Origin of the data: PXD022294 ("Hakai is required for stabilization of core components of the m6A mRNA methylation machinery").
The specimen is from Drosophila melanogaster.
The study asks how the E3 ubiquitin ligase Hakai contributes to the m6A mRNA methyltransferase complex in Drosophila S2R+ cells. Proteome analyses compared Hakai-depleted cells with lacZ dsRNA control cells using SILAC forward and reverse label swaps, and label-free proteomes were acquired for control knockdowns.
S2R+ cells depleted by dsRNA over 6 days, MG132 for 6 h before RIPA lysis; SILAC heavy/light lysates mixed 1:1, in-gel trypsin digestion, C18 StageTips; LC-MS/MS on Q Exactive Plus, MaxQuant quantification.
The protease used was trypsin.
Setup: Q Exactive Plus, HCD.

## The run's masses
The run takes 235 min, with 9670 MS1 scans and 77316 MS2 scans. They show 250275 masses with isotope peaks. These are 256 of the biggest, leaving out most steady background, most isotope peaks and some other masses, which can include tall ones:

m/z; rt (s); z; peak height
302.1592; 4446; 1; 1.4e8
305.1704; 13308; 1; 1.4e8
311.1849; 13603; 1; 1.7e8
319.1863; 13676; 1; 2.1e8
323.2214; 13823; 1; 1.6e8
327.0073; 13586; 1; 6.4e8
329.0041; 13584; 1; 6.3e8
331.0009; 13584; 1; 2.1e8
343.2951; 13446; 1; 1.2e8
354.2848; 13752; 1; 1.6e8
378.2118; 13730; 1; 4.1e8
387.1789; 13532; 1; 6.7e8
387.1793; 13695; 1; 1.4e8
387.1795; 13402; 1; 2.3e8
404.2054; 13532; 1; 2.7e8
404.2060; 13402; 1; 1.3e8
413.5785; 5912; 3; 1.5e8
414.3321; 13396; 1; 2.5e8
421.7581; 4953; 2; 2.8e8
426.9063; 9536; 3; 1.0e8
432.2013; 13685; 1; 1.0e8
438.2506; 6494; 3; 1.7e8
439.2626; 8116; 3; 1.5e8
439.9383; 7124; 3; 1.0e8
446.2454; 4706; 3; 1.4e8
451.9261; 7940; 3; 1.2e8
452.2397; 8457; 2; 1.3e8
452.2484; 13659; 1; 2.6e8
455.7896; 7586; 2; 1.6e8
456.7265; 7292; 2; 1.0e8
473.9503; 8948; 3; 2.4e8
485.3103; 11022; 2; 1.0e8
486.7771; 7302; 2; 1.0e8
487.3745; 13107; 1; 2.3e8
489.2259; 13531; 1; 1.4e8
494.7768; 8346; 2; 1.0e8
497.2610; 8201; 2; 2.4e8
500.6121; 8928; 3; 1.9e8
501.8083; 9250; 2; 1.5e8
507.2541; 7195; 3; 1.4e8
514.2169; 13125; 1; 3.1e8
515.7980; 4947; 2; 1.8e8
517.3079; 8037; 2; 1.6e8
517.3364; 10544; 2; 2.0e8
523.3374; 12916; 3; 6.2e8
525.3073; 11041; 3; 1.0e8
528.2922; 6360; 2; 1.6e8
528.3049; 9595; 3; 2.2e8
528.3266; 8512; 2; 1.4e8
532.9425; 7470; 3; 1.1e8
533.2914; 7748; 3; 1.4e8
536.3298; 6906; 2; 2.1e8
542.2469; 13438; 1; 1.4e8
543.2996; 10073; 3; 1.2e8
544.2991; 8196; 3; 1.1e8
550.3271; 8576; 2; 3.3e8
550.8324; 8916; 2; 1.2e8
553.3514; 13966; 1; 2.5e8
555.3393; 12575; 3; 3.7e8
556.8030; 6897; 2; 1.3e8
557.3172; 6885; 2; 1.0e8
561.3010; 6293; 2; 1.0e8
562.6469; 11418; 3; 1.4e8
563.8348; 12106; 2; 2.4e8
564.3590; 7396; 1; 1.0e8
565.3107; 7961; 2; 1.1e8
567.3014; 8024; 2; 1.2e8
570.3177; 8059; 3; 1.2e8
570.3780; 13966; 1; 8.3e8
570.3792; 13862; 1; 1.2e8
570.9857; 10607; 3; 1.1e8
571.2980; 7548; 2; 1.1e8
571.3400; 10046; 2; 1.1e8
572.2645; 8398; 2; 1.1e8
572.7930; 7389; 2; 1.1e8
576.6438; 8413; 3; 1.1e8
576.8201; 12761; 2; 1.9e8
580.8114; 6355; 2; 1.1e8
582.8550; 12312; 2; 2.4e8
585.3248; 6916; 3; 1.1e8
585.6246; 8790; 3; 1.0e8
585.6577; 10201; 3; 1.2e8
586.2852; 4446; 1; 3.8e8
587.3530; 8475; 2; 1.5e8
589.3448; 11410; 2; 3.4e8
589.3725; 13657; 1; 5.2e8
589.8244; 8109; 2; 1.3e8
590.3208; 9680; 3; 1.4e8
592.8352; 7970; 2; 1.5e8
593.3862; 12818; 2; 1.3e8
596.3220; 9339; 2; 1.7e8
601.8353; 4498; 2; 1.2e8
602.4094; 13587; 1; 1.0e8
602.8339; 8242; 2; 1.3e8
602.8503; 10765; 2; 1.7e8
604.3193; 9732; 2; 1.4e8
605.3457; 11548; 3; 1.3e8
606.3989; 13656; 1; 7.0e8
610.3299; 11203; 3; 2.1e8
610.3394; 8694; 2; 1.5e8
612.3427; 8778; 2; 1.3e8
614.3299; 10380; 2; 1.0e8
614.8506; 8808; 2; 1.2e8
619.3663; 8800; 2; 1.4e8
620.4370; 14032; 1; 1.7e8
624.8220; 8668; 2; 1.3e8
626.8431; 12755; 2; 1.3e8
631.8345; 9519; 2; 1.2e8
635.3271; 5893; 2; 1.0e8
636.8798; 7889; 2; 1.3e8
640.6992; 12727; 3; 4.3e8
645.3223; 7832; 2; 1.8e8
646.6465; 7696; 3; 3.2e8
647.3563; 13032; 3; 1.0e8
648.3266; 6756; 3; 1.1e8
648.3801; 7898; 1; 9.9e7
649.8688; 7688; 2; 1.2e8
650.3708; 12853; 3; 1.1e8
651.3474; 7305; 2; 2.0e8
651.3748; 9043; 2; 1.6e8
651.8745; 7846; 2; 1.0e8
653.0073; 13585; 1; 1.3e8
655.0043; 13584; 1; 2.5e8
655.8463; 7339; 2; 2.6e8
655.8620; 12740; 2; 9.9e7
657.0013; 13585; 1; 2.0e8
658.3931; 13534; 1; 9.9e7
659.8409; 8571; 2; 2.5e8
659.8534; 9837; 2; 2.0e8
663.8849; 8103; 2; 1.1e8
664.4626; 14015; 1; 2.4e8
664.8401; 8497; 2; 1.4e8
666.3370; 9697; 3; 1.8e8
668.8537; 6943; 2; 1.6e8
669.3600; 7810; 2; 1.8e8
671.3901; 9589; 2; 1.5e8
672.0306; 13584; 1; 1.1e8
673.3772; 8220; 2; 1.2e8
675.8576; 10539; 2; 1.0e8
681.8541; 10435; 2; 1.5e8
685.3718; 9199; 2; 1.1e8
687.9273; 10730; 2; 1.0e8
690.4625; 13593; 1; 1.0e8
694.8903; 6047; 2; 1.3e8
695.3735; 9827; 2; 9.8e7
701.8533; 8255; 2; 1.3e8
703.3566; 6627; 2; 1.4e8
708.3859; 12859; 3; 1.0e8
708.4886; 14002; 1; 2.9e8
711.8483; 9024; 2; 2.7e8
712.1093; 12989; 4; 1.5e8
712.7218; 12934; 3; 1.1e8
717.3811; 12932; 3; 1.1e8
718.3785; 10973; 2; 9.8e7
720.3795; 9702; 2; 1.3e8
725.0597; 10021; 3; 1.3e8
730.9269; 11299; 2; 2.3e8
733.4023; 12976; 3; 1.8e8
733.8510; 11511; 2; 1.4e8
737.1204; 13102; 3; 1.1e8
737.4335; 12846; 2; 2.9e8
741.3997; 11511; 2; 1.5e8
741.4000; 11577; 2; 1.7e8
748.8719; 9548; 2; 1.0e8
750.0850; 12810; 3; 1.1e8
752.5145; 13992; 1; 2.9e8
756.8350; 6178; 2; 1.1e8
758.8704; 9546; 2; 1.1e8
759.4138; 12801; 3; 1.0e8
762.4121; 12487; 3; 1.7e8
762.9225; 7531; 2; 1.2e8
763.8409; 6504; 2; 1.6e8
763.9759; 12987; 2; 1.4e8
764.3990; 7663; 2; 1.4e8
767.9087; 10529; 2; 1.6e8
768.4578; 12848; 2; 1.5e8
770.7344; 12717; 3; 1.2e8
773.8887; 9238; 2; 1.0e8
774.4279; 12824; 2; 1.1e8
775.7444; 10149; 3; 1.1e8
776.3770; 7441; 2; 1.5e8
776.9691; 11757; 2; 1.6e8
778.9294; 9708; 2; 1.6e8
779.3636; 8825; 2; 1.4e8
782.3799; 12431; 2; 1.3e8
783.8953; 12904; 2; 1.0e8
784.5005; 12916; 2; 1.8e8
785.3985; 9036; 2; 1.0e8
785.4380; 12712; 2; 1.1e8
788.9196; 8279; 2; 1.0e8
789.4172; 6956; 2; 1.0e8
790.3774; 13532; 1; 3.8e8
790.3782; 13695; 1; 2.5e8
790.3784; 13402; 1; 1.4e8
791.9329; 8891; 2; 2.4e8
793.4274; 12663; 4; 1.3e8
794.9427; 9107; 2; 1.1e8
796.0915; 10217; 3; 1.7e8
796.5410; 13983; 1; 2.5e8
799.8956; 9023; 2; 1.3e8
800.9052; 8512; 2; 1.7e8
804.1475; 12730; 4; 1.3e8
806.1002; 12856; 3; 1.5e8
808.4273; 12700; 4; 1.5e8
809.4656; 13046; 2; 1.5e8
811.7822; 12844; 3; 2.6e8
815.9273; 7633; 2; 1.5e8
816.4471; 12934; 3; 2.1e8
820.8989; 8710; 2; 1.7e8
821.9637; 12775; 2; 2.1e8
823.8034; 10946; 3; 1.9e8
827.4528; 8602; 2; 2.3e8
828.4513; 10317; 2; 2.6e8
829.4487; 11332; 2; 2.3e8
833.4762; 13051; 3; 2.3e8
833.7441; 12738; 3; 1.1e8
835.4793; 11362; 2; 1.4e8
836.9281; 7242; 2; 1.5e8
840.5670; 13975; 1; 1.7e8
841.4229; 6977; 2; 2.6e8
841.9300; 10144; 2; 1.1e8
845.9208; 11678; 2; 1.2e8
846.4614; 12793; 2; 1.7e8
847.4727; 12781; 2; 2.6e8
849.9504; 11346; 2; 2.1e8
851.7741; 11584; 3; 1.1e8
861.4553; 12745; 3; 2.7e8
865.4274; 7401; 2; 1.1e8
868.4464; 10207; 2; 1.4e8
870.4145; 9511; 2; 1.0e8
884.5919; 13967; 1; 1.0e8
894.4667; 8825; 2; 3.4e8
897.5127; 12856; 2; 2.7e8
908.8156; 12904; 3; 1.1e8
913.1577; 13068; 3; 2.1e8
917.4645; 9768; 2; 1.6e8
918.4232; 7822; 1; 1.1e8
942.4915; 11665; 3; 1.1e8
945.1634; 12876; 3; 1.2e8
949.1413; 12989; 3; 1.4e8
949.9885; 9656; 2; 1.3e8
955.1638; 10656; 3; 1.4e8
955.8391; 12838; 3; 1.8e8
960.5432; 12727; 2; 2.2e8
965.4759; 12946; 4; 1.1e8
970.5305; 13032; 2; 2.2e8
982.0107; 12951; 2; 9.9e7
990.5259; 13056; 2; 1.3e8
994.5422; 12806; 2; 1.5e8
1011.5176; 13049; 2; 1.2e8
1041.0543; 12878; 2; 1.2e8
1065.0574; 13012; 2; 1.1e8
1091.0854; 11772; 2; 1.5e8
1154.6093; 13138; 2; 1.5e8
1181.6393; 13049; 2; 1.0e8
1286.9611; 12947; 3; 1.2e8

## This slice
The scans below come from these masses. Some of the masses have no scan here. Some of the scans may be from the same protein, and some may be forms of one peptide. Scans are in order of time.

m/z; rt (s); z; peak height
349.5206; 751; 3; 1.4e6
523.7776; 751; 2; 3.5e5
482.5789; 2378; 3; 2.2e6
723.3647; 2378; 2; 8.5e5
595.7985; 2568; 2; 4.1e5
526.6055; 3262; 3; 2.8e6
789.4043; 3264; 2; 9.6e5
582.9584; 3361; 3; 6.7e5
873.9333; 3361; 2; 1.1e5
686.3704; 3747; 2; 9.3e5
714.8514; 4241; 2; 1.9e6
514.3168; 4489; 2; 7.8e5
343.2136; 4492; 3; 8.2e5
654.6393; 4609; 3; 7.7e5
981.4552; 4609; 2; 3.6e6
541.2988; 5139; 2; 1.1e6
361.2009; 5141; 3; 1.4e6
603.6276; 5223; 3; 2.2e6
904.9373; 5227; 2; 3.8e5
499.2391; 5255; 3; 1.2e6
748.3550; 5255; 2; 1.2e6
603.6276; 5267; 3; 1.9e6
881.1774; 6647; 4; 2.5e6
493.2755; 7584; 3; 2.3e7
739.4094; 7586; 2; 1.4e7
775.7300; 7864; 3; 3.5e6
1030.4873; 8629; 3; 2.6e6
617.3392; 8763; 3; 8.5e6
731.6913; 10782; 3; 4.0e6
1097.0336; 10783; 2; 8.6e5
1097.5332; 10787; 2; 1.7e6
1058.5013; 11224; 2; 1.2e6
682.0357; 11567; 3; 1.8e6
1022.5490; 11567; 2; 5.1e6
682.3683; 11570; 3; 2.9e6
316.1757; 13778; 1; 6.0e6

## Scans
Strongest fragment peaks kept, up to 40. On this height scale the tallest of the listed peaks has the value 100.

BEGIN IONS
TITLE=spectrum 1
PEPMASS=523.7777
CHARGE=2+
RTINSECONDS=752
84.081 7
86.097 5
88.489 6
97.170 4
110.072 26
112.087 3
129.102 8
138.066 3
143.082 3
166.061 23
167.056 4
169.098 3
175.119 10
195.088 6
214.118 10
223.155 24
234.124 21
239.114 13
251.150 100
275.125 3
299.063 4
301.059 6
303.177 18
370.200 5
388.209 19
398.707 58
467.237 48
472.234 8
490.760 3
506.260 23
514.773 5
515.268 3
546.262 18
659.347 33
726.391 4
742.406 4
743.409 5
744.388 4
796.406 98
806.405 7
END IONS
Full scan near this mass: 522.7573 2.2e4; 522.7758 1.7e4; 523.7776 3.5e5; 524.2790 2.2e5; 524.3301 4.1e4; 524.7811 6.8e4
Fragment ions: 175.119 -> y1 | 303.177 -> y2 | 546.262 -> y4 | 659.347 -> y5 | 796.406 -> y6 | 398.707 -> y6++ | 467.237 -> y7++ | 251.150 -> b2 | 388.209 -> b3 | 370.200 -> b3-H2O | 223.155 -> a2 | 514.773 -> precursor-H2O++ | 515.268 -> precursor-NH3++ | 275.125 -> HH internal | 86.097 -> immonium L/I | 110.072 -> immonium H | 112.087 -> immonium R-NH3
Interpretation: LHHINEQR (prob. 0.99)

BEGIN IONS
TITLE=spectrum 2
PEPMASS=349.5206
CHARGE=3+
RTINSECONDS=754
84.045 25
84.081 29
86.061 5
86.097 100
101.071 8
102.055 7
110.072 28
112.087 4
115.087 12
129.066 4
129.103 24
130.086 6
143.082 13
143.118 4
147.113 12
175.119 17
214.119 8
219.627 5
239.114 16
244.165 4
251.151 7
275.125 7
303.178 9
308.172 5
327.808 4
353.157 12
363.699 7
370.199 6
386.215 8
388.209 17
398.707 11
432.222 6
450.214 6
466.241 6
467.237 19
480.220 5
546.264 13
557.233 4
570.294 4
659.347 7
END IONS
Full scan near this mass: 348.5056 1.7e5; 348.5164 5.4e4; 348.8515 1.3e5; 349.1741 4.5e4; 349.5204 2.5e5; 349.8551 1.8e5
Same neutral mass as scan 1, at another charge and at about the same time. The peaks in common include that scan's b2, b3, y1, y2, y4, y5, y6++ and y7++.
Fragment ions: 175.119 -> y1 | 303.178 -> y2 | 432.222 -> y3 | 546.264 -> y4 | 659.347 -> y5 | 398.707 -> y6++ | 467.237 -> y7++ | 251.151 -> b2 | 388.209 -> b3 | 308.172 -> b5++ | 370.199 -> b3-H2O | 275.125 -> HH internal | 84.045 -> immonium E-H2O | 86.097 -> immonium L/I | 101.071 -> immonium Q | 102.055 -> immonium E | 110.072 -> immonium H | 112.087 -> immonium R-NH3
Interpretation: LHHINEQR (prob. 0.99)

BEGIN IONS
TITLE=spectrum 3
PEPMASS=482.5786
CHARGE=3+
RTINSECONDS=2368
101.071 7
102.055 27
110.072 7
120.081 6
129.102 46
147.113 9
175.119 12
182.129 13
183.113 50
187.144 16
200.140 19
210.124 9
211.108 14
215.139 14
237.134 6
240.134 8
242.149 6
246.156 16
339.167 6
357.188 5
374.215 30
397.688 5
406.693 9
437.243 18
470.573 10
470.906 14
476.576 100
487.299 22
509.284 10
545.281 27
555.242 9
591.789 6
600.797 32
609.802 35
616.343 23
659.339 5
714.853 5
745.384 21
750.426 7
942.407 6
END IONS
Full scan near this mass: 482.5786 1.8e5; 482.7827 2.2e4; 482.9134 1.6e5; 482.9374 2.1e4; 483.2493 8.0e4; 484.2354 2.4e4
Fragment ions: 175.119 -> y1 | 246.156 -> y2 | 374.215 -> y3 | 487.299 -> y4 | 616.343 -> y5 | 745.384 -> y6 | 437.243 -> y7++ | 545.281 -> y9++ | 609.802 -> y10++ | 659.339 -> y11++ | 600.797 -> b10++ | 357.188 -> y3-NH3 | 210.124 -> b2-H2O | 211.108 -> b2-NH3 | 339.167 -> b3-H2O | 555.242 -> b5-H2O | 406.693 -> b7-H2O++ | 942.407 -> b8-NH3 | 591.789 -> b10-H2O++ | 101.071 -> a1 | 200.140 -> a2 | 476.576 -> precursor-H2O+++ | 242.149 -> LQ internal | 102.055 -> immonium E
Interpretation: QVESEKEELQAR (prob. 0.99)

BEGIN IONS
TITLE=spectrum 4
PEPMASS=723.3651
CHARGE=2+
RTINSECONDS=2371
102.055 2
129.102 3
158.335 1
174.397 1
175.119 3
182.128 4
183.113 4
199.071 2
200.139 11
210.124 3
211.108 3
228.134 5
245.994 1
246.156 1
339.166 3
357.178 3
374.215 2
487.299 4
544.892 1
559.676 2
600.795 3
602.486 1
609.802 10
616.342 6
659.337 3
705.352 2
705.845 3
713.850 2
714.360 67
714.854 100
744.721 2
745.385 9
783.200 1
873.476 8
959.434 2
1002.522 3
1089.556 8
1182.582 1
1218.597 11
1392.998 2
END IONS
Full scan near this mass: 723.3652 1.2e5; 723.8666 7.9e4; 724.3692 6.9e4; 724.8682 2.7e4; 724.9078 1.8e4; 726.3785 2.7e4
The same neutral mass as scan 3, in a different charge state and at about the same time. Recurring here: scan 3's y1, y2, y3, y4, y5, y6, y10++ and y11++.
Fragment ions: 175.119 -> y1 | 246.156 -> y2 | 374.215 -> y3 | 487.299 -> y4 | 616.342 -> y5 | 745.385 -> y6 | 873.476 -> y7 | 1002.522 -> y8 | 1089.556 -> y9 | 1218.597 -> y10 | 609.802 -> y10++ | 659.337 -> y11++ | 228.134 -> b2 | 357.178 -> b3 | 959.434 -> b8 | 600.795 -> b10++ | 210.124 -> b2-H2O | 211.108 -> b2-NH3 | 339.166 -> b3-H2O | 200.139 -> a2 | 714.360 -> precursor-H2O++ | 714.854 -> precursor-NH3++ | 102.055 -> immonium E
Interpretation: QVESEKEELQAR (prob. 0.99)

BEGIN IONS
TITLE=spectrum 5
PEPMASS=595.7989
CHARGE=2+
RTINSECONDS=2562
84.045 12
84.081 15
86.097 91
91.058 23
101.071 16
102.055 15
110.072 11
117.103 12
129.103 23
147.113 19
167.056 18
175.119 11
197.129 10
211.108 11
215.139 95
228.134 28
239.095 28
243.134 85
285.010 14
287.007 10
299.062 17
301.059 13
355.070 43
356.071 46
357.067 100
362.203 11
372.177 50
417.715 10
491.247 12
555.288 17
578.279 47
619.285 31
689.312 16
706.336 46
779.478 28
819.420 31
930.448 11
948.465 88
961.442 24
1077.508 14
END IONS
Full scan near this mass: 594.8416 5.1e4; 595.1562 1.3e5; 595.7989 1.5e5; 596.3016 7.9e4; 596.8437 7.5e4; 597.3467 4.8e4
Fragment ions: 147.113 -> y1 | 362.203 -> y3 | 491.247 -> y4 | 578.279 -> y5 | 706.336 -> y6 | 819.420 -> y7 | 948.465 -> y8 | 1077.508 -> y9 | 243.134 -> b2 | 372.177 -> b3 | 129.103 -> y1-H2O | 689.312 -> y6-NH3 | 930.448 -> y8-H2O | 215.139 -> a2 | 84.045 -> immonium E-H2O | 84.081 -> immonium K-NH3 | 86.097 -> immonium L/I | 101.071 -> immonium Q | 102.055 -> immonium E
Interpretation: LEEIQSENTK (prob. 0.99)

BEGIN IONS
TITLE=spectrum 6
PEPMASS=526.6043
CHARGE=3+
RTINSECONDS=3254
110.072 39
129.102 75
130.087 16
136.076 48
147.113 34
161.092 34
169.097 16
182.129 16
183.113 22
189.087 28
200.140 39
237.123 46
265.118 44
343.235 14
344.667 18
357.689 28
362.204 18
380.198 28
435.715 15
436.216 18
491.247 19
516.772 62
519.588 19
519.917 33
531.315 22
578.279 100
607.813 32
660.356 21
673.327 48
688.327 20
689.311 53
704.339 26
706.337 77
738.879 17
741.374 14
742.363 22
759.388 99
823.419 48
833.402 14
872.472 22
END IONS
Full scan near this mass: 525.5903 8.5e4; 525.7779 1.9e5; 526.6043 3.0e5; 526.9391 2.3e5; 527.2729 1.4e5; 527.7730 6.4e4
Compared with scan 5, this peptide measures about 387.21 Da heavier. Recurring here: that scan's y1, y3, y4, y5 and y6. Moved by the same mass: scan 5's b3 to 759.388 (b7 here).
Fragment ions: 147.113 -> y1 | 362.204 -> y3 | 491.247 -> y4 | 578.279 -> y5 | 706.337 -> y6 | 738.879 -> y13++ | 189.087 -> b2 | 759.388 -> b7 | 380.198 -> b7++ | 872.472 -> b8 | 129.102 -> y1-H2O | 130.087 -> y1-NH3 | 237.123 -> y4-H2O++ | 688.327 -> y6-H2O | 689.311 -> y6-NH3 | 344.667 -> y6-H2O++ | 741.374 -> b7-H2O | 742.363 -> b7-NH3 | 161.092 -> a2 | 200.140 -> AK internal
Interpretation: TSAKLEEIQSENTK (prob. 0.99)

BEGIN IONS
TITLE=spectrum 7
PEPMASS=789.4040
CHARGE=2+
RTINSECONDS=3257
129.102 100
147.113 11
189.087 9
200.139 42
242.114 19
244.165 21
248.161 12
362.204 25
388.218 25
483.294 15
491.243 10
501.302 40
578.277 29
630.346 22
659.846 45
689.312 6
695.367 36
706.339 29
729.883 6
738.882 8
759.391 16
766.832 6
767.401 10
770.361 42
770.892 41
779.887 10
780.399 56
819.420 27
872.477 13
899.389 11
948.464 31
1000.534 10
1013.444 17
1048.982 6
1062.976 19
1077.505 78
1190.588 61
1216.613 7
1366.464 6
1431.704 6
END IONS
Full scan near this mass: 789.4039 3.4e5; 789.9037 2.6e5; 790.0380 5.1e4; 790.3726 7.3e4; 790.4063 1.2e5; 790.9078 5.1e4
The same neutral mass as scan 6, in a different charge state and at about the same time. Shared peaks include that scan's b7, b8, y1, y3, y4, y5, y6 and y13++.
Fragment ions: 147.113 -> y1 | 248.161 -> y2 | 362.204 -> y3 | 491.243 -> y4 | 578.277 -> y5 | 706.339 -> y6 | 819.420 -> y7 | 948.464 -> y8 | 1077.505 -> y9 | 1190.588 -> y10 | 659.846 -> y11++ | 695.367 -> y12++ | 738.882 -> y13++ | 189.087 -> b2 | 388.218 -> b4 | 501.302 -> b5 | 630.346 -> b6 | 759.391 -> b7 | 872.477 -> b8 | 1000.534 -> b9 | 1216.613 -> b11 | 1431.704 -> b13 | 129.102 -> y1-H2O | 689.312 -> y6-NH3 | 729.883 -> y13-H2O++ | 242.114 -> b3-H2O | 483.294 -> b5-H2O | 780.399 -> precursor-H2O++ | 200.139 -> AK internal
Interpretation: TSAKLEEIQSENTK (prob. 0.99)

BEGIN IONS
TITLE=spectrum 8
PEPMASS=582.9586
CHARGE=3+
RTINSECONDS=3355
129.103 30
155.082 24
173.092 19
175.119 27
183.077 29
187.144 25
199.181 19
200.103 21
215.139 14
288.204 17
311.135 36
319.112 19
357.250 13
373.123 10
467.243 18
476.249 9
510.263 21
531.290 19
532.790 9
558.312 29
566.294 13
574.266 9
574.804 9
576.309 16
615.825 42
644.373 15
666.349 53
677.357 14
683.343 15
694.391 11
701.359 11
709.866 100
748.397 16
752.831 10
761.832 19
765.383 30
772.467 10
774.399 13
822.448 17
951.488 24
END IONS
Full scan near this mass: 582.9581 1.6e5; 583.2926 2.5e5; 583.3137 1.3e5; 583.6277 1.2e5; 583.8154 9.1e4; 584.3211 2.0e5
Fragment ions: 175.119 -> y1 | 288.204 -> y2 | 531.290 -> y4 | 644.373 -> y5 | 772.467 -> y6 | 558.312 -> y9++ | 615.825 -> y10++ | 666.349 -> y11++ | 709.866 -> y12++ | 701.359 -> y12-NH3++ | 765.383 -> y13-NH3++ | 183.077 -> b2-H2O | 311.135 -> b3-H2O | 173.092 -> a2 | 200.103 -> AQ internal
Interpretation: EAQSTDSQQKINELR (prob. 0.99)

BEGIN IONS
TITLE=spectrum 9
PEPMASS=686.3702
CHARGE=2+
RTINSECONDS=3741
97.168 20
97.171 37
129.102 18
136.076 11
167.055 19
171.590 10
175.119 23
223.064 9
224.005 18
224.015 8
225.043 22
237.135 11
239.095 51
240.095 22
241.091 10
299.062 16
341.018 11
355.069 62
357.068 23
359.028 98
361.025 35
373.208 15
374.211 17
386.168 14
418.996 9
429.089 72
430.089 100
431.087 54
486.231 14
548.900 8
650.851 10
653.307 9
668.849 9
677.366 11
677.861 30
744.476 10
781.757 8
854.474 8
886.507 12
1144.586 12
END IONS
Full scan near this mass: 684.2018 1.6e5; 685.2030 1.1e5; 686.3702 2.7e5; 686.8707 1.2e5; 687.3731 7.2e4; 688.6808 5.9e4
Fragment ions: 175.119 -> y1 | 886.507 -> y8 | 1144.586 -> y10 | 650.851 -> y11++ | 486.231 -> b4 | 854.474 -> b8 | 677.366 -> precursor-H2O++ | 677.861 -> precursor-NH3++
Interpretation: AREELAAIQSQR (prob. 0.85)

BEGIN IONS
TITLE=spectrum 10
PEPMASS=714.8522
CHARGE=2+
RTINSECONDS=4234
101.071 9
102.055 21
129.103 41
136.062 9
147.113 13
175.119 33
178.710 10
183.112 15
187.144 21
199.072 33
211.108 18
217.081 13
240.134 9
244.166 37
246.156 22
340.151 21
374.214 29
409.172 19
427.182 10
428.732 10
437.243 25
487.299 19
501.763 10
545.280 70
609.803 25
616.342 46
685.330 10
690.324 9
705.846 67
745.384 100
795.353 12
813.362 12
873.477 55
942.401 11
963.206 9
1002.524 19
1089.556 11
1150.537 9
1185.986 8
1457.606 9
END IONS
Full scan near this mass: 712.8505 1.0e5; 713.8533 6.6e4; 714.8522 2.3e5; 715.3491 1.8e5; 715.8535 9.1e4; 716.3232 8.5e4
Relative to scan 3, this peptide measures about 17.02 Da lighter. Recurring here: scan 3's y2, y3, y4, y5, y6, y7++, y9++ and y10++.
Fragment ions: 175.119 -> y1 | 246.156 -> y2 | 374.214 -> y3 | 487.299 -> y4 | 616.342 -> y5 | 745.384 -> y6 | 873.477 -> y7 | 437.243 -> y7++ | 1002.524 -> y8 | 501.763 -> y8++ | 1089.556 -> y9 | 545.280 -> y9++ | 609.803 -> y10++ | 211.108 -> b2 | 340.151 -> b3 | 427.182 -> b4 | 813.362 -> b7 | 942.401 -> b8 | 428.732 -> y7-NH3++ | 409.172 -> b4-H2O | 795.353 -> b7-H2O | 183.112 -> a2 | 705.846 -> precursor-H2O++ | 199.072 -> ES-H2O internal | 217.081 -> ES internal | 101.071 -> immonium Q | 102.055 -> immonium E
Interpretation: (-17.03)-QVESEKEELQAR (prob. 0.99)

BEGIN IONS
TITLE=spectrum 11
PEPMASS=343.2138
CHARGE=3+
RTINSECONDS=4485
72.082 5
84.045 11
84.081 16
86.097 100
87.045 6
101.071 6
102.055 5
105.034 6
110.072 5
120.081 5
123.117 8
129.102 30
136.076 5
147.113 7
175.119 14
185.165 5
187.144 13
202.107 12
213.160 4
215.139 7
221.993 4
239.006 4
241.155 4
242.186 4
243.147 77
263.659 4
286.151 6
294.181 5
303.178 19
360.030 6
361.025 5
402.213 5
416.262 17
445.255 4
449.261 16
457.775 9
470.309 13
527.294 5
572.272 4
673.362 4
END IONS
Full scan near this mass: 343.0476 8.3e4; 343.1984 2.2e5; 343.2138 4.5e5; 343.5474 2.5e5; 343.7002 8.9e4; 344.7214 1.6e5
Fragment ions: 175.119 -> y1 | 303.178 -> y2 | 416.262 -> y3 | 673.362 -> y5 | 457.775 -> y7++ | 242.186 -> b2 | 286.151 -> y2-NH3 | 527.294 -> y4-NH3 | 449.261 -> y7-NH3++ | 84.045 -> immonium E-H2O | 84.081 -> immonium K-NH3 | 86.097 -> immonium L/I | 101.071 -> immonium Q | 102.055 -> immonium E
Interpretation: LKLEQLQR (prob. 0.99)

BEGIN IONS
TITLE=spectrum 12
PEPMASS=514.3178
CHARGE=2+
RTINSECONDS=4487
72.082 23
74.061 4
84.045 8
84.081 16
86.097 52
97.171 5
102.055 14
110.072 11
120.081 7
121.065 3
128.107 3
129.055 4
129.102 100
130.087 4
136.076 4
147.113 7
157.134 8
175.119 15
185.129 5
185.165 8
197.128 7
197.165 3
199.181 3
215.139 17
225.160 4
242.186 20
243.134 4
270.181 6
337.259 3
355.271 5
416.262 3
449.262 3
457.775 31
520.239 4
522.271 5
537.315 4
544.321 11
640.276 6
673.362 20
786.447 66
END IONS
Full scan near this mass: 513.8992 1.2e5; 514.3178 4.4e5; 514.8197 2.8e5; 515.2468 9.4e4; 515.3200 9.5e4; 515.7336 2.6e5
The same neutral mass as scan 11, at another charge and at about the same time. Shared peaks include scan 11's b2, y1, y3, y5 and y7++.
Fragment ions: 175.119 -> y1 | 416.262 -> y3 | 544.321 -> y4 | 673.362 -> y5 | 786.447 -> y6 | 457.775 -> y7++ | 242.186 -> b2 | 355.271 -> b3 | 449.262 -> y7-NH3++ | 225.160 -> b2-NH3 | 337.259 -> b3-H2O | 215.139 -> LE-CO internal | 243.134 -> LE internal | 84.045 -> immonium E-H2O | 84.081 -> immonium K-NH3 | 86.097 -> immonium L/I | 102.055 -> immonium E
Interpretation: LKLEQLQR (prob. 0.99)

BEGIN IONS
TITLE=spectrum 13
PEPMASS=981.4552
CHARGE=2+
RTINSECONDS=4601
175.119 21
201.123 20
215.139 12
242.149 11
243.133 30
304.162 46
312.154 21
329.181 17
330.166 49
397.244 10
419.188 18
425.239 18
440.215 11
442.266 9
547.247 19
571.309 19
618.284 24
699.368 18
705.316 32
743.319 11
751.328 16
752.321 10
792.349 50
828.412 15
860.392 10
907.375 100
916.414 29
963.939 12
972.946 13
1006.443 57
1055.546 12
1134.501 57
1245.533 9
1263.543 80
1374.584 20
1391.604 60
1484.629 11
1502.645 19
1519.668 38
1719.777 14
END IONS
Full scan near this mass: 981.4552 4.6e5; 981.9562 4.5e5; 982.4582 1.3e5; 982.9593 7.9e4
Fragment ions: 175.119 -> y1 | 304.162 -> y2 | 419.188 -> y3 | 547.247 -> y4 | 618.284 -> y5 | 705.316 -> y6 | 792.349 -> y7 | 907.375 -> y8 | 1006.443 -> y9 | 1134.501 -> y10 | 1263.543 -> y11 | 1391.604 -> y12 | 1519.668 -> y13 | 1719.777 -> y15 | 860.392 -> y15++ | 243.133 -> b2 | 330.166 -> b3 | 571.309 -> b5 | 699.368 -> b6 | 828.412 -> b7 | 1055.546 -> b9 | 1245.533 -> y11-H2O | 1374.584 -> y12-NH3 | 1502.645 -> y13-NH3 | 751.328 -> y13-H2O++ | 312.154 -> b3-H2O | 425.239 -> b4-H2O | 215.139 -> a2 | 972.946 -> precursor-NH3++ | 201.123 -> SL internal | 242.149 -> LQ internal | 329.181 -> SLQ internal
Interpretation: IESLQQEQVDSSAQDER (prob. 0.99)

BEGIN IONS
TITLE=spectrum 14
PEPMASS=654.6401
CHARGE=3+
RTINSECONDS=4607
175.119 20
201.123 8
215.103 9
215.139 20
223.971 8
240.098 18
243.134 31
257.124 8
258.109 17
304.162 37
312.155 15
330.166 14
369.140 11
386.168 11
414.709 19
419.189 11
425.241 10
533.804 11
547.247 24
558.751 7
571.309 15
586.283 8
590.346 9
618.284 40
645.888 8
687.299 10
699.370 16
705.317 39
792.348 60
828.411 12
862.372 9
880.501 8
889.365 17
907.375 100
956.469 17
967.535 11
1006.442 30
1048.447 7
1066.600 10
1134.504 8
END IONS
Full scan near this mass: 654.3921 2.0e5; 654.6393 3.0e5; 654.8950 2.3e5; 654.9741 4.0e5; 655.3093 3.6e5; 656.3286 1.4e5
The same neutral mass as scan 13, at another charge and at about the same time. Recurring here: scan 13's y3, y4, y5, y6, y7, y8, y9 and y10.
Fragment ions: 175.119 -> y1 | 304.162 -> y2 | 419.189 -> y3 | 547.247 -> y4 | 618.284 -> y5 | 705.317 -> y6 | 792.348 -> y7 | 907.375 -> y8 | 1006.442 -> y9 | 1134.504 -> y10 | 243.134 -> b2 | 330.166 -> b3 | 571.309 -> b5 | 699.370 -> b6 | 828.411 -> b7 | 956.469 -> b8 | 889.365 -> y8-H2O | 558.751 -> y10-H2O++ | 312.155 -> b3-H2O | 425.241 -> b4-H2O | 215.139 -> a2 | 201.123 -> SL internal | 215.103 -> VD internal | 240.098 -> QE-H2O internal | 257.124 -> QQ internal | 258.109 -> QE internal | 386.168 -> QQE internal
Interpretation: IESLQQEQVDSSAQDER (prob. 0.99)

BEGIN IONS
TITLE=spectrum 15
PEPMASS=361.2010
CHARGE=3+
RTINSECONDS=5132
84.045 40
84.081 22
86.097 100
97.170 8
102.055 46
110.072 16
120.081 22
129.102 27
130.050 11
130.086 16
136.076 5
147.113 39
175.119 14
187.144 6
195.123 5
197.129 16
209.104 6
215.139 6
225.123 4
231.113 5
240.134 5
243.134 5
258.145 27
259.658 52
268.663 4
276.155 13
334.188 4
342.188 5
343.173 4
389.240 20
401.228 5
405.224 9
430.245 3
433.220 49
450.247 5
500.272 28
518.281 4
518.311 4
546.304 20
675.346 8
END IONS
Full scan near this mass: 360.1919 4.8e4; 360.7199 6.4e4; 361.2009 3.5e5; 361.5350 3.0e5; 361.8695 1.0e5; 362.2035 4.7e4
Fragment ions: 147.113 -> y1 | 276.155 -> y2 | 389.240 -> y3 | 195.123 -> y3++ | 518.281 -> y4 | 243.134 -> b2 | 129.102 -> y1-H2O | 130.086 -> y1-NH3 | 258.145 -> y2-H2O | 500.272 -> y4-H2O | 225.123 -> b2-H2O | 433.220 -> b4-H2O | 546.304 -> b5-H2O | 675.346 -> b6-H2O | 102.055 -> a1 | 215.139 -> a2 | 209.104 -> HA internal | 84.045 -> immonium E-H2O | 84.081 -> immonium K-NH3 | 86.097 -> immonium L/I | 110.072 -> immonium H
Interpretation: ELHALELEK (prob. 0.99)

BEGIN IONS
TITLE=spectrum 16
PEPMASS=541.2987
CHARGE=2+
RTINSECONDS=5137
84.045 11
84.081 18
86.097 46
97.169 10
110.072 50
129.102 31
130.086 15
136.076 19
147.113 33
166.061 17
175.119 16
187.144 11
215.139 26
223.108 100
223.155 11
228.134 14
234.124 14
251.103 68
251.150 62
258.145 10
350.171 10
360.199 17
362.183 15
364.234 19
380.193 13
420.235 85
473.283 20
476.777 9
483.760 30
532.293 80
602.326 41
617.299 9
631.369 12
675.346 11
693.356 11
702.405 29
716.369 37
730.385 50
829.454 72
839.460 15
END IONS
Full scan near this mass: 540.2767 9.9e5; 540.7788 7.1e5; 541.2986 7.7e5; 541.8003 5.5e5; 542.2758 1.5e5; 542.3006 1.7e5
Fragment ions: 147.113 -> y1 | 631.369 -> y5 | 702.405 -> y6 | 839.460 -> y7 | 420.235 -> y7++ | 476.777 -> y8++ | 380.193 -> b3 | 693.356 -> b6 | 129.102 -> y1-H2O | 130.086 -> y1-NH3 | 258.145 -> y2-H2O | 362.183 -> b3-H2O | 675.346 -> b6-H2O | 215.139 -> a2 | 532.293 -> precursor-H2O++ | 84.045 -> immonium E-H2O | 84.081 -> immonium K-NH3 | 86.097 -> immonium L/I | 110.072 -> immonium H
Interpretation: ELHALELEK (prob. 0.99)
Apparently also in the isolation window: SYVQELANR (2+, m/z 540.28): 175.119 -> y1 | 251.103 -> b2 | 350.171 -> b3 | 360.199 -> y3 | 473.283 -> y4 | 602.326 -> y5 | 730.385 -> y6 | 829.454 -> y7

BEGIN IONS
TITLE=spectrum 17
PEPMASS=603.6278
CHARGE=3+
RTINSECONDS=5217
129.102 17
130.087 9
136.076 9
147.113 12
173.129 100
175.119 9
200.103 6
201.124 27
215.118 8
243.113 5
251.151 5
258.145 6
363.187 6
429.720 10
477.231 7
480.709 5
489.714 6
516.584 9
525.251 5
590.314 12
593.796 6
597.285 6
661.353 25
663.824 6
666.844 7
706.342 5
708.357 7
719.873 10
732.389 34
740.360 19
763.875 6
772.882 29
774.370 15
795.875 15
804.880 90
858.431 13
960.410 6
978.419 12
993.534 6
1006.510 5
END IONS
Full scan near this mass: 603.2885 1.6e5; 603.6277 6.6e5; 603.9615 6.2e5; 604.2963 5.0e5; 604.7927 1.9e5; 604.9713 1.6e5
Fragment ions: 147.113 -> y1 | 363.187 -> y3 | 477.231 -> y4 | 590.314 -> y5 | 661.353 -> y6 | 732.389 -> y7 | 666.844 -> y12++ | 740.360 -> y13++ | 804.880 -> y14++ | 201.124 -> b2 | 978.419 -> b8 | 489.714 -> b8++ | 129.102 -> y1-H2O | 130.087 -> y1-NH3 | 258.145 -> y2-H2O | 708.357 -> y13-CH4SO++ | 772.882 -> y14-CH4SO++ | 795.875 -> y14-H2O++ | 960.410 -> b8-H2O | 480.709 -> b8-H2O++ | 173.129 -> a2
Interpretation: SLEM(+15.99)ERESVAALNSEK (prob. 0.99)

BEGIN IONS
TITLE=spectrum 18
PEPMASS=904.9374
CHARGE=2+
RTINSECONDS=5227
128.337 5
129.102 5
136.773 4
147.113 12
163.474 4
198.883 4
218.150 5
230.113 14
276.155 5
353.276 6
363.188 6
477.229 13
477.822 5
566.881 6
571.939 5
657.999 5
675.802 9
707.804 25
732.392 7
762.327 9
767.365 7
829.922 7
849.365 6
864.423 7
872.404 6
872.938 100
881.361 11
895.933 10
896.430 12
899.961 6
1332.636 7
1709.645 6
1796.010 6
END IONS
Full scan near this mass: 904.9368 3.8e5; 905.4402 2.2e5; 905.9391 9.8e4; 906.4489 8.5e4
The same neutral mass as scan 17, at another charge and at about the same time. Shared peaks include that scan's y1, y3, y4 and y7.
Fragment ions: 147.113 -> y1 | 276.155 -> y2 | 363.188 -> y3 | 477.229 -> y4 | 732.392 -> y7 | 1332.636 -> b12 | 767.365 -> b14++ | 129.102 -> y1-H2O | 872.938 -> precursor-CH4SO++ | 895.933 -> precursor-H2O++ | 896.430 -> precursor-NH3++
Interpretation: SLEM(+15.99)ERESVAALNSEK (prob. 0.90)

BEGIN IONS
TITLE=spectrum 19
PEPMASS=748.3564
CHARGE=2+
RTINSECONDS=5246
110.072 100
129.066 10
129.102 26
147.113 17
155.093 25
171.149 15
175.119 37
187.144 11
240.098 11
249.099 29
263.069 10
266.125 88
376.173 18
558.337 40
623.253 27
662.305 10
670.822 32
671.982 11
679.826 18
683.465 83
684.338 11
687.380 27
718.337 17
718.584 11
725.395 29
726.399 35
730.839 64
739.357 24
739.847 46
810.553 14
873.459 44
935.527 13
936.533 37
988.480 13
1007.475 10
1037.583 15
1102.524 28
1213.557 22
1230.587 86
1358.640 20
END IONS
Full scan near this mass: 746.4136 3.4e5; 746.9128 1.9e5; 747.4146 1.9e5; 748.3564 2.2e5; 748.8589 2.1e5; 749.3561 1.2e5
Fragment ions: 175.119 -> y1 | 558.337 -> y5 | 687.380 -> y6 | 873.459 -> y7 | 988.480 -> y8 | 1102.524 -> y9 | 1230.587 -> y10 | 1358.640 -> y11 | 679.826 -> y11++ | 266.125 -> b2 | 623.253 -> b5 | 1213.557 -> y10-NH3 | 670.822 -> y11-H2O++ | 249.099 -> b2-NH3 | 376.173 -> b3-H2O | 739.357 -> precursor-H2O++ | 739.847 -> precursor-NH3++ | 110.072 -> immonium H
Interpretation: HQQNDWEAQLAR (prob. 0.99)

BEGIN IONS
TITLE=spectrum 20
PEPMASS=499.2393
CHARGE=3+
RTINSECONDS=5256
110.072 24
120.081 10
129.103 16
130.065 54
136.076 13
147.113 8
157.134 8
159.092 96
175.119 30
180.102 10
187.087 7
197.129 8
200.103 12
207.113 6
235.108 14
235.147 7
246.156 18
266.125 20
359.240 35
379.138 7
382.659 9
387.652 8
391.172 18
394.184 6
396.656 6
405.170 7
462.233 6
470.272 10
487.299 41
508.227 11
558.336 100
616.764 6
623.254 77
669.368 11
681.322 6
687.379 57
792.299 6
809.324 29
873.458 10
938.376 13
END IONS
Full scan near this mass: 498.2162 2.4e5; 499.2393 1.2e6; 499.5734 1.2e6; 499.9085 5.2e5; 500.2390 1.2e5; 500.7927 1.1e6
The same neutral mass as scan 19, at another charge and at about the same time. Recurring here: that scan's b2, b5, y1, y5, y6 and y7.
Fragment ions: 175.119 -> y1 | 246.156 -> y2 | 359.240 -> y3 | 487.299 -> y4 | 558.336 -> y5 | 687.379 -> y6 | 873.458 -> y7 | 266.125 -> b2 | 394.184 -> b3 | 508.227 -> b4 | 623.254 -> b5 | 405.170 -> b6++ | 938.376 -> b7 | 470.272 -> y4-NH3 | 669.368 -> y6-H2O | 792.299 -> b6-NH3 | 396.656 -> b6-NH3++ | 200.103 -> AQ internal | 110.072 -> immonium H | 159.092 -> immonium W
Interpretation: HQQNDWEAQLAR (prob. 0.99)

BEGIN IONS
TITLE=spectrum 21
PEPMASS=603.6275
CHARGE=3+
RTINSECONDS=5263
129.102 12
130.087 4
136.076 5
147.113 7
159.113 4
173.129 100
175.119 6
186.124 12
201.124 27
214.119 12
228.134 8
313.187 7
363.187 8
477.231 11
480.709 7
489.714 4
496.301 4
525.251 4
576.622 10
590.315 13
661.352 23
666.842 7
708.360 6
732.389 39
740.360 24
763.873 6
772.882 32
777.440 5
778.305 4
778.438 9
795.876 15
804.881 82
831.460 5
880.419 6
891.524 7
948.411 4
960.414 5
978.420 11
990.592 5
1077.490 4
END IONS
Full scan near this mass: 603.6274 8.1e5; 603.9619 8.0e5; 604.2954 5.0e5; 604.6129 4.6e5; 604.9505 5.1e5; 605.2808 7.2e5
The same neutral mass as scan 18, at another charge. The peaks in common include scan 18's y1, y3, y4 and y7.
Fragment ions: 147.113 -> y1 | 363.187 -> y3 | 477.231 -> y4 | 590.315 -> y5 | 661.352 -> y6 | 732.389 -> y7 | 831.460 -> y8 | 666.842 -> y12++ | 740.360 -> y13++ | 804.881 -> y14++ | 201.124 -> b2 | 978.420 -> b8 | 489.714 -> b8++ | 1077.490 -> b9 | 129.102 -> y1-H2O | 130.087 -> y1-NH3 | 708.360 -> y13-CH4SO++ | 772.882 -> y14-CH4SO++ | 795.876 -> y14-H2O++ | 960.414 -> b8-H2O | 480.709 -> b8-H2O++ | 173.129 -> a2 | 228.134 -> LN internal
Interpretation: SLEM(+15.99)ERESVAALNSEK (prob. 0.99)

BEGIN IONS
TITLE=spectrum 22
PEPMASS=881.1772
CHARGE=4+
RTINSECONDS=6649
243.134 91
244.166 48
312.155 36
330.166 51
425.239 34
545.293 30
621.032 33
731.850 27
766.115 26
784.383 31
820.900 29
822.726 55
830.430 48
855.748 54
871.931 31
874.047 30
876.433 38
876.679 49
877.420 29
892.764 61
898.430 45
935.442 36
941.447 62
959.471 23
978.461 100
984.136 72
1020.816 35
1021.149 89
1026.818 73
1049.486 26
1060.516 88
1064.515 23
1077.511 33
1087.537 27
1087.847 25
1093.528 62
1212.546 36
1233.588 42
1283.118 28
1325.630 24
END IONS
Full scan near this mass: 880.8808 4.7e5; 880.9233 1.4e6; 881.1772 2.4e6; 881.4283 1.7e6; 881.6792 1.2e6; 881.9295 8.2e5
Fragment ions: 1077.511 -> y9 | 784.383 -> y21+++ | 1233.588 -> y22++ | 822.726 -> y22+++ | 1283.118 -> y23++ | 855.748 -> y23+++ | 898.430 -> y24+++ | 941.447 -> y25+++ | 984.136 -> y26+++ | 1026.818 -> y27+++ | 1064.515 -> y28+++ | 1093.528 -> y29+++ | 243.134 -> b2 | 330.166 -> b3 | 312.155 -> b3-H2O | 425.239 -> b4-H2O | 876.433 -> precursor-H2O++++ | 876.679 -> precursor-NH3++++
Interpretation: IESLQQEQVDSSAQDERTSAKLEEIQSENTK with an M+1 precursor (prob. 0.85)

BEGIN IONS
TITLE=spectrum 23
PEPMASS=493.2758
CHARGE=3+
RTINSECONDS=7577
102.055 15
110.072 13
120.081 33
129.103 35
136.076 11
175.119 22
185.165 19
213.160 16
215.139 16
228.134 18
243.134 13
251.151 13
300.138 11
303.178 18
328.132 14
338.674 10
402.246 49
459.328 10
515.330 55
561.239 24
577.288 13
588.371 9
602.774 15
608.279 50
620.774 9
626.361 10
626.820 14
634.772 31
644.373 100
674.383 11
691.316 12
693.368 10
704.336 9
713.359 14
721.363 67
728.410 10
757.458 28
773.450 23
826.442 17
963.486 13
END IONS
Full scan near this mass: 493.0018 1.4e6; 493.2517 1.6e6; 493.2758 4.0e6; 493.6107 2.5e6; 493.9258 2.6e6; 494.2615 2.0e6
Fragment ions: 175.119 -> y1 | 303.178 -> y2 | 402.246 -> y3 | 515.330 -> y4 | 644.373 -> y5 | 757.458 -> y6 | 251.151 -> b2 | 608.279 -> b5 | 721.363 -> b6 | 963.486 -> b8 | 626.361 -> y5-H2O | 704.336 -> b6-NH3 | 693.368 -> a6 | 185.165 -> IV-CO internal | 213.160 -> IV internal | 215.139 -> LE-CO internal | 228.134 -> VQ internal | 243.134 -> LE internal | 102.055 -> immonium E | 110.072 -> immonium H
Interpretation: LHNDQLLEIVQR (prob. 0.99)

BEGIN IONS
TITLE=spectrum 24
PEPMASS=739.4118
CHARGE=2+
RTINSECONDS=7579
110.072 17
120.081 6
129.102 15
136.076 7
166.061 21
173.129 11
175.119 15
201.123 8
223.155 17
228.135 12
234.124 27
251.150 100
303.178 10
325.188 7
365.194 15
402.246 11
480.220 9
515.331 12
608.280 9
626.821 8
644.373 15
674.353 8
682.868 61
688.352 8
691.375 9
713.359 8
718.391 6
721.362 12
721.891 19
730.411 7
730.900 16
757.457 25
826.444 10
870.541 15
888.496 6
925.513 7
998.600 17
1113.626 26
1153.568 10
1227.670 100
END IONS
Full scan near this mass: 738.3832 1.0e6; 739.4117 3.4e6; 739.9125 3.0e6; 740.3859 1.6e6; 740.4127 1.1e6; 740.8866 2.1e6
The same neutral mass as scan 23, in a different charge state and at about the same time. Recurring here: scan 23's b5, b6, y1, y2, y3, y4, y5 and y6.
Fragment ions: 175.119 -> y1 | 303.178 -> y2 | 402.246 -> y3 | 515.331 -> y4 | 644.373 -> y5 | 757.457 -> y6 | 870.541 -> y7 | 998.600 -> y8 | 1113.626 -> y9 | 1227.670 -> y10 | 682.868 -> y11++ | 251.150 -> b2 | 365.194 -> b3 | 480.220 -> b4 | 608.280 -> b5 | 721.362 -> b6 | 674.353 -> y11-NH3++ | 223.155 -> a2 | 730.411 -> precursor-H2O++ | 730.900 -> precursor-NH3++ | 228.135 -> VQ internal | 110.072 -> immonium H
Interpretation: LHNDQLLEIVQR (prob. 0.99)

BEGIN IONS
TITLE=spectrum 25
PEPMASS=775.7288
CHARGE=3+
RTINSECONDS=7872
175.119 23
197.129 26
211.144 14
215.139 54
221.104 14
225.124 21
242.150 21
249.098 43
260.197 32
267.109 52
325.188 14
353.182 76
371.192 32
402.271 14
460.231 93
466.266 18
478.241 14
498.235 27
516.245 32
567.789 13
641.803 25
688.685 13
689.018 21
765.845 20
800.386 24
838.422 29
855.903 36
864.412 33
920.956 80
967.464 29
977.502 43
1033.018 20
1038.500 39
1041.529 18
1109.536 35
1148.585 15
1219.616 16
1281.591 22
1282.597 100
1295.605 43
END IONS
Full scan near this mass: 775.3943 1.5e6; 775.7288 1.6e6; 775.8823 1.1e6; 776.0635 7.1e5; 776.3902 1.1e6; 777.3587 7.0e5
Fragment ions: 260.197 -> y2 | 402.271 -> y4 | 1148.585 -> y11 | 1219.616 -> y12 | 800.386 -> y15++ | 864.412 -> y16++ | 920.956 -> y17++ | 977.502 -> y18++ | 1041.529 -> y19++ | 371.192 -> b3 | 855.903 -> y16-NH3++ | 1033.018 -> y19-NH3++ | 225.124 -> b2-H2O | 353.182 -> b3-H2O | 466.266 -> b4-H2O | 215.139 -> a2 | 242.150 -> IQ internal
Interpretation: EIQILQDQHANSESETVAALK with an M+1 precursor (prob. 0.90)

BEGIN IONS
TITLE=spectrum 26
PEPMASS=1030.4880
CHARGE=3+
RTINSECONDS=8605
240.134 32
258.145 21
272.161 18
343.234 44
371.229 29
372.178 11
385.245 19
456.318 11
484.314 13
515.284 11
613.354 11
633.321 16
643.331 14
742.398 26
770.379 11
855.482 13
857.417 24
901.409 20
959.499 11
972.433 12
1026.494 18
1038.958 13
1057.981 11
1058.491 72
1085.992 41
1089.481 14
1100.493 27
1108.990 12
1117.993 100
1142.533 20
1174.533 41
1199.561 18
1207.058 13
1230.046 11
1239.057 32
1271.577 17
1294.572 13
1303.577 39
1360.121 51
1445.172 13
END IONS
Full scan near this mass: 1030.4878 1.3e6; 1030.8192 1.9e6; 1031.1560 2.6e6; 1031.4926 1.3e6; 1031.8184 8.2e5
Fragment ions: 633.321 -> y5 | 770.379 -> y6 | 857.417 -> y7 | 972.433 -> y8 | 1100.493 -> y9 | 1199.561 -> y10 | 901.409 -> y15++ | 1038.958 -> y17++ | 1089.481 -> y18++ | 1117.993 -> y19++ | 1174.533 -> y20++ | 1239.057 -> y21++ | 1303.577 -> y22++ | 1360.121 -> y23++ | 1445.172 -> y25++ | 258.145 -> b3 | 371.229 -> b4 | 484.314 -> b5 | 613.354 -> b6 | 742.398 -> b7 | 855.482 -> b8 | 1085.992 -> y19-CH4SO++ | 1108.990 -> y19-H2O++ | 1142.533 -> y20-CH4SO++ | 1207.058 -> y21-CH4SO++ | 1230.046 -> y21-H2O++ | 1271.577 -> y22-CH4SO++ | 1294.572 -> y22-H2O++ | 240.134 -> b3-H2O | 343.234 -> a4 | 456.318 -> a5 | 272.161 -> TGI internal | 372.178 -> LEE internal | 385.245 -> TGIL internal
Interpretation: VTGILEEIGTM(+15.99)QAQM(+15.99)QQVQDSHSELER (prob. 0.99)

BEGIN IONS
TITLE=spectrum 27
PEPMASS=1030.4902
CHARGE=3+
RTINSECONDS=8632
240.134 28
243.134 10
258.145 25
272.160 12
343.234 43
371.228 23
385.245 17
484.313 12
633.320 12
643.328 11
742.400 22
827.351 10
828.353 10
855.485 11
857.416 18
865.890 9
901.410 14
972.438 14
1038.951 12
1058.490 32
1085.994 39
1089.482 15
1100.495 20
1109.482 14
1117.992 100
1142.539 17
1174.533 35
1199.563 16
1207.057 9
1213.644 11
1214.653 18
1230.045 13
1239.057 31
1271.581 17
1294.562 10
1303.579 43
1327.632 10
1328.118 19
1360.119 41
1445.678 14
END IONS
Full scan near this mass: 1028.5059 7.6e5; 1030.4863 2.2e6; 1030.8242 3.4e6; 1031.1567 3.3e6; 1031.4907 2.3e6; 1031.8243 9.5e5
The same precursor as scan 26 and at about the same time. Shared peaks include that scan's y15++, y17++, y18++, y19++, y20++, y21++, y22++ and y23++.
Fragment ions: 633.320 -> y5 | 857.416 -> y7 | 972.438 -> y8 | 1100.495 -> y9 | 1199.563 -> y10 | 1327.632 -> y11 | 865.890 -> y14++ | 901.410 -> y15++ | 1038.951 -> y17++ | 1089.482 -> y18++ | 1117.992 -> y19++ | 1174.533 -> y20++ | 1239.057 -> y21++ | 1303.579 -> y22++ | 1360.119 -> y23++ | 258.145 -> b3 | 371.228 -> b4 | 484.313 -> b5 | 742.400 -> b7 | 855.485 -> b8 | 1085.994 -> y19-CH4SO++ | 1109.482 -> y19-NH3++ | 1142.539 -> y20-CH4SO++ | 1207.057 -> y21-CH4SO++ | 1230.045 -> y21-H2O++ | 1271.581 -> y22-CH4SO++ | 1294.562 -> y22-H2O++ | 1328.118 -> y23-CH4SO++ | 240.134 -> b3-H2O | 343.234 -> a4 | 243.134 -> LE internal | 272.160 -> TGI internal | 385.245 -> TGIL internal
Interpretation: VTGILEEIGTM(+15.99)QAQM(+15.99)QQVQDSHSELER (prob. 0.99)

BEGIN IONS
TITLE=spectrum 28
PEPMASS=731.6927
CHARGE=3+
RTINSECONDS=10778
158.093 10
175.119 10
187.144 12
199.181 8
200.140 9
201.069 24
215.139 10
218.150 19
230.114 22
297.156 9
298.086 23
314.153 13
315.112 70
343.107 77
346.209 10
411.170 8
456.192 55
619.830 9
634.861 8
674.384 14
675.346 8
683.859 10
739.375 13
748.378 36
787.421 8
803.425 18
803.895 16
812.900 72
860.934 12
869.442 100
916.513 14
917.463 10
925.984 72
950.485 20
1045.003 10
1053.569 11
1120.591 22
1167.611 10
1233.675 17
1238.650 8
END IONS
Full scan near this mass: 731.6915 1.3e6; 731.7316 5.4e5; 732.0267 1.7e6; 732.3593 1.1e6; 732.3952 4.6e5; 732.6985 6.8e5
Fragment ions: 218.150 -> y2 | 346.209 -> y3 | 674.384 -> y6 | 803.425 -> y7 | 916.513 -> y8 | 1053.569 -> y9 | 1167.611 -> y10 | 1238.650 -> y11 | 619.830 -> y11++ | 683.859 -> y12++ | 748.378 -> y13++ | 812.900 -> y14++ | 869.442 -> y15++ | 925.984 -> y16++ | 343.107 -> b2 | 456.192 -> b3 | 200.140 -> y2-H2O | 675.346 -> y12-NH3++ | 739.375 -> y13-H2O++ | 803.895 -> y14-H2O++ | 860.934 -> y15-NH3++ | 917.463 -> y16-NH3++ | 315.112 -> a2
Interpretation: NC(+125.05)LLEEQANHLESQLQAK (prob. 0.99)

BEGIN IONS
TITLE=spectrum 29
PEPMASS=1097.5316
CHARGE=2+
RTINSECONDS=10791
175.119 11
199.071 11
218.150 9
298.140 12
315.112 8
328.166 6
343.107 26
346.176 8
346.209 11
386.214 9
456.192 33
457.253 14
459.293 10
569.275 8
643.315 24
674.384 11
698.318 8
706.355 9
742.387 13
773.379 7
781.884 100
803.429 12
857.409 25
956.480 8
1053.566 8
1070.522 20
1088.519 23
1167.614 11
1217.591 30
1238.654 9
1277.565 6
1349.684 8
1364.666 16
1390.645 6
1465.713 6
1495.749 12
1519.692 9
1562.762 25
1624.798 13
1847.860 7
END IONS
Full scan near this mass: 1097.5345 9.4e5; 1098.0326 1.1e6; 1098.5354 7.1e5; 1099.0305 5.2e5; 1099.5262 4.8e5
Fragment ions: 218.150 -> y2 | 346.209 -> y3 | 459.293 -> y4 | 674.384 -> y6 | 803.429 -> y7 | 1053.566 -> y9 | 1167.614 -> y10 | 1238.654 -> y11 | 1495.749 -> y13 | 1624.798 -> y14 | 343.107 -> b2 | 456.192 -> b3 | 569.275 -> b4 | 698.318 -> b5 | 1277.565 -> b10 | 1390.645 -> b11 | 1519.692 -> b12 | 1847.860 -> b15 | 1349.684 -> y12-NH3 | 315.112 -> a2 | 1088.519 -> precursor-NH3++
Interpretation: NC(+125.05)LLEEQANHLESQLQAK with an M+1 precursor (prob. 0.99)

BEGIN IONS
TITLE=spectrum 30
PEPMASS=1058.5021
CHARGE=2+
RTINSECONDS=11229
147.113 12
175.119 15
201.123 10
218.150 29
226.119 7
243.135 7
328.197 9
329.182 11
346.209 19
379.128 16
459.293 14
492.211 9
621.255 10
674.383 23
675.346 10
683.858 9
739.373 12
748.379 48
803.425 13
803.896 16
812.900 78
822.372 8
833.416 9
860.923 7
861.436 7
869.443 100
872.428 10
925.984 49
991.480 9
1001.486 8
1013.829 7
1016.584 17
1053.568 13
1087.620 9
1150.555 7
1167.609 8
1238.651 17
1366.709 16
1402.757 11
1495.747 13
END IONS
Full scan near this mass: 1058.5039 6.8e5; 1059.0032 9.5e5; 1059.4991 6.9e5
Compared with scan 28, the neutral mass is about 77.07 Da lighter. Recurring here: scan 28's y9, y10, y11, y12++, y13++, y14++, y15++ and y16++. Moved by the same mass: that scan's b3 to 379.128.
Fragment ions: 147.113 -> y1 | 218.150 -> y2 | 346.209 -> y3 | 459.293 -> y4 | 674.383 -> y6 | 803.425 -> y7 | 1053.568 -> y9 | 1167.609 -> y10 | 1238.651 -> y11 | 1366.709 -> y12 | 683.858 -> y12++ | 1495.747 -> y13 | 748.379 -> y13++ | 812.900 -> y14++ | 869.443 -> y15++ | 925.984 -> y16++ | 1001.486 -> y17++ | 379.128 -> b3 | 492.211 -> b4 | 621.255 -> b5 | 201.123 -> y2-NH3 | 328.197 -> y3-H2O | 329.182 -> y3-NH3 | 675.346 -> y12-NH3++ | 739.373 -> y13-H2O++ | 803.896 -> y14-H2O++ | 860.923 -> y15-NH3++ | 243.135 -> LE internal
Interpretation: NC(+47.98)LLEEQANHLESQLQAK (prob. 0.90)

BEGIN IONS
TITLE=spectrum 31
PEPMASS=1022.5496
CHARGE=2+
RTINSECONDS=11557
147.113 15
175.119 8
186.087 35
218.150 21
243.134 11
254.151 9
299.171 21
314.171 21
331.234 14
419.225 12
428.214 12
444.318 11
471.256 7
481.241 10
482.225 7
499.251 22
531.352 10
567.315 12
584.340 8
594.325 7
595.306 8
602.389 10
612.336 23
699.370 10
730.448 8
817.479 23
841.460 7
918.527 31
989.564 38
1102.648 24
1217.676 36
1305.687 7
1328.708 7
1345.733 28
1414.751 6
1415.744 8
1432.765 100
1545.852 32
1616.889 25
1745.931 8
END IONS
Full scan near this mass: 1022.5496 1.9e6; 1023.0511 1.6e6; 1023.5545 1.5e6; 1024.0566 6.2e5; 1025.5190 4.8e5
Fragment ions: 147.113 -> y1 | 218.150 -> y2 | 331.234 -> y3 | 444.318 -> y4 | 531.352 -> y5 | 602.389 -> y6 | 730.448 -> y7 | 817.479 -> y8 | 918.527 -> y9 | 989.564 -> y10 | 1102.648 -> y11 | 1217.676 -> y12 | 1345.733 -> y13 | 1432.765 -> y14 | 1545.852 -> y15 | 1616.889 -> y16 | 1745.931 -> y17 | 186.087 -> b2 | 299.171 -> b3 | 428.214 -> b4 | 499.251 -> b5 | 612.336 -> b6 | 699.370 -> b7 | 1328.708 -> y13-NH3 | 1414.751 -> y14-H2O | 1415.744 -> y14-NH3 | 481.241 -> b5-H2O | 482.225 -> b5-NH3 | 594.325 -> b6-H2O | 595.306 -> b6-NH3 | 471.256 -> a5 | 584.340 -> a6 | 243.134 -> LE internal | 314.171 -> LEA internal
Interpretation: GQLEALSQDLATSQASLLAK (prob. 0.99)

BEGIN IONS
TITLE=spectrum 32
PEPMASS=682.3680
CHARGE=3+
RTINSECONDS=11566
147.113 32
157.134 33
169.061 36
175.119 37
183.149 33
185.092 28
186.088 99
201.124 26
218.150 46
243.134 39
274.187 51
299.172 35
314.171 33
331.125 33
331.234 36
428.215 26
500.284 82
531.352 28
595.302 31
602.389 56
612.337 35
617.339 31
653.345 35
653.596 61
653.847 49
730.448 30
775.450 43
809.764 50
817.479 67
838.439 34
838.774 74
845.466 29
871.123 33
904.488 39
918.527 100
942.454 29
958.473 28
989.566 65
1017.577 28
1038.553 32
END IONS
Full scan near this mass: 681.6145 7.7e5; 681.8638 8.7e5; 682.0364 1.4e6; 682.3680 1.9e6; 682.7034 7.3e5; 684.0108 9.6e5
Fragment ions: 147.113 -> y1 | 218.150 -> y2 | 331.234 -> y3 | 531.352 -> y5 | 602.389 -> y6 | 730.448 -> y7 | 817.479 -> y8 | 918.527 -> y9 | 989.566 -> y10 | 186.088 -> b2 | 299.172 -> b3 | 428.215 -> b4 | 612.337 -> b6 | 942.454 -> b9 | 201.124 -> y2-NH3 | 169.061 -> b2-NH3 | 243.134 -> LE internal | 314.171 -> LEA internal | 331.125 -> SQD internal
Interpretation: GQLEALSQDLATSQASLLAK with an M+1 precursor (prob. 0.99)

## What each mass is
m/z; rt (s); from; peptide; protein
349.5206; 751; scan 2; LHHINEQR; Golgin245
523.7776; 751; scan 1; LHHINEQR; Golgin245
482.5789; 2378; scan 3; QVESEKEELQAR; Golgin245
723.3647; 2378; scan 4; QVESEKEELQAR; Golgin245
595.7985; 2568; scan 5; LEEIQSENTK; Golgin245
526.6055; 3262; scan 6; TSAKLEEIQSENTK; Golgin245
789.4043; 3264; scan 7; TSAKLEEIQSENTK; Golgin245
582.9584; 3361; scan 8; EAQSTDSQQKINELR; Golgin245
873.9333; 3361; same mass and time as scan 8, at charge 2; EAQSTDSQQKINELR; Golgin245
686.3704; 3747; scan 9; AREELAAIQSQR; Golgin245
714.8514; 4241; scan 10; (-17.03)-QVESEKEELQAR; Golgin245
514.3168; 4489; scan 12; LKLEQLQR; Golgin245
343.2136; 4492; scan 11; LKLEQLQR; Golgin245
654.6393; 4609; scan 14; IESLQQEQVDSSAQDER; Golgin245
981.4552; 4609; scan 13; IESLQQEQVDSSAQDER; Golgin245
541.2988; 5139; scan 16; ELHALELEK; Golgin245
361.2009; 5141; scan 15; ELHALELEK; Golgin245
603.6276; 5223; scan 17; SLEM(+15.99)ERESVAALNSEK; Golgin245
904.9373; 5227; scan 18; SLEM(+15.99)ERESVAALNSEK; Golgin245
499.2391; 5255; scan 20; HQQNDWEAQLAR; Golgin245
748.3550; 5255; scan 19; HQQNDWEAQLAR; Golgin245
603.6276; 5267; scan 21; SLEM(+15.99)ERESVAALNSEK; Golgin245
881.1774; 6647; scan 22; IESLQQEQVDSSAQDERTSAKLEEIQSENTK with an M+1 precursor; Golgin245
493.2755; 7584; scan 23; LHNDQLLEIVQR; Golgin245
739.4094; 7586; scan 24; LHNDQLLEIVQR; Golgin245
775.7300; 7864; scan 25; EIQILQDQHANSESETVAALK with an M+1 precursor; Golgin245
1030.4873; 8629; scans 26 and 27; VTGILEEIGTM(+15.99)QAQM(+15.99)QQVQDSHSELER; Golgin245
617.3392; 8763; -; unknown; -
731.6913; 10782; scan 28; NC(+125.05)LLEEQANHLESQLQAK; Golgin245
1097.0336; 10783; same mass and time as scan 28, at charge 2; NC(+125.05)LLEEQANHLESQLQAK; Golgin245
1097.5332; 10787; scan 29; NC(+125.05)LLEEQANHLESQLQAK with an M+1 precursor; Golgin245
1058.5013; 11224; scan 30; NC(+47.98)LLEEQANHLESQLQAK; Golgin245
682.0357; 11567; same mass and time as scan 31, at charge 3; GQLEALSQDLATSQASLLAK; Golgin245
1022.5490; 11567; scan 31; GQLEALSQDLATSQASLLAK; Golgin245
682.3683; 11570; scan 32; GQLEALSQDLATSQASLLAK with an M+1 precursor; Golgin245
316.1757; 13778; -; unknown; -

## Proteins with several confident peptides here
- Scans 1, 2, 3, 4, 5, 6, 7, 8, 9, 10, 11, 12, 13, 14, 15, 16, 17, 18, 19, 20, 21, 22, 23, 24, 25, 26, 27, 28, 29, 30, 31 and 32: 17 peptides of SD05887p (Golgin245, Q8T8Q5). These scans cover residues 565-587, 641-701, 710-758, 806-844, 853-883 and 888-905 of its 1489 residues.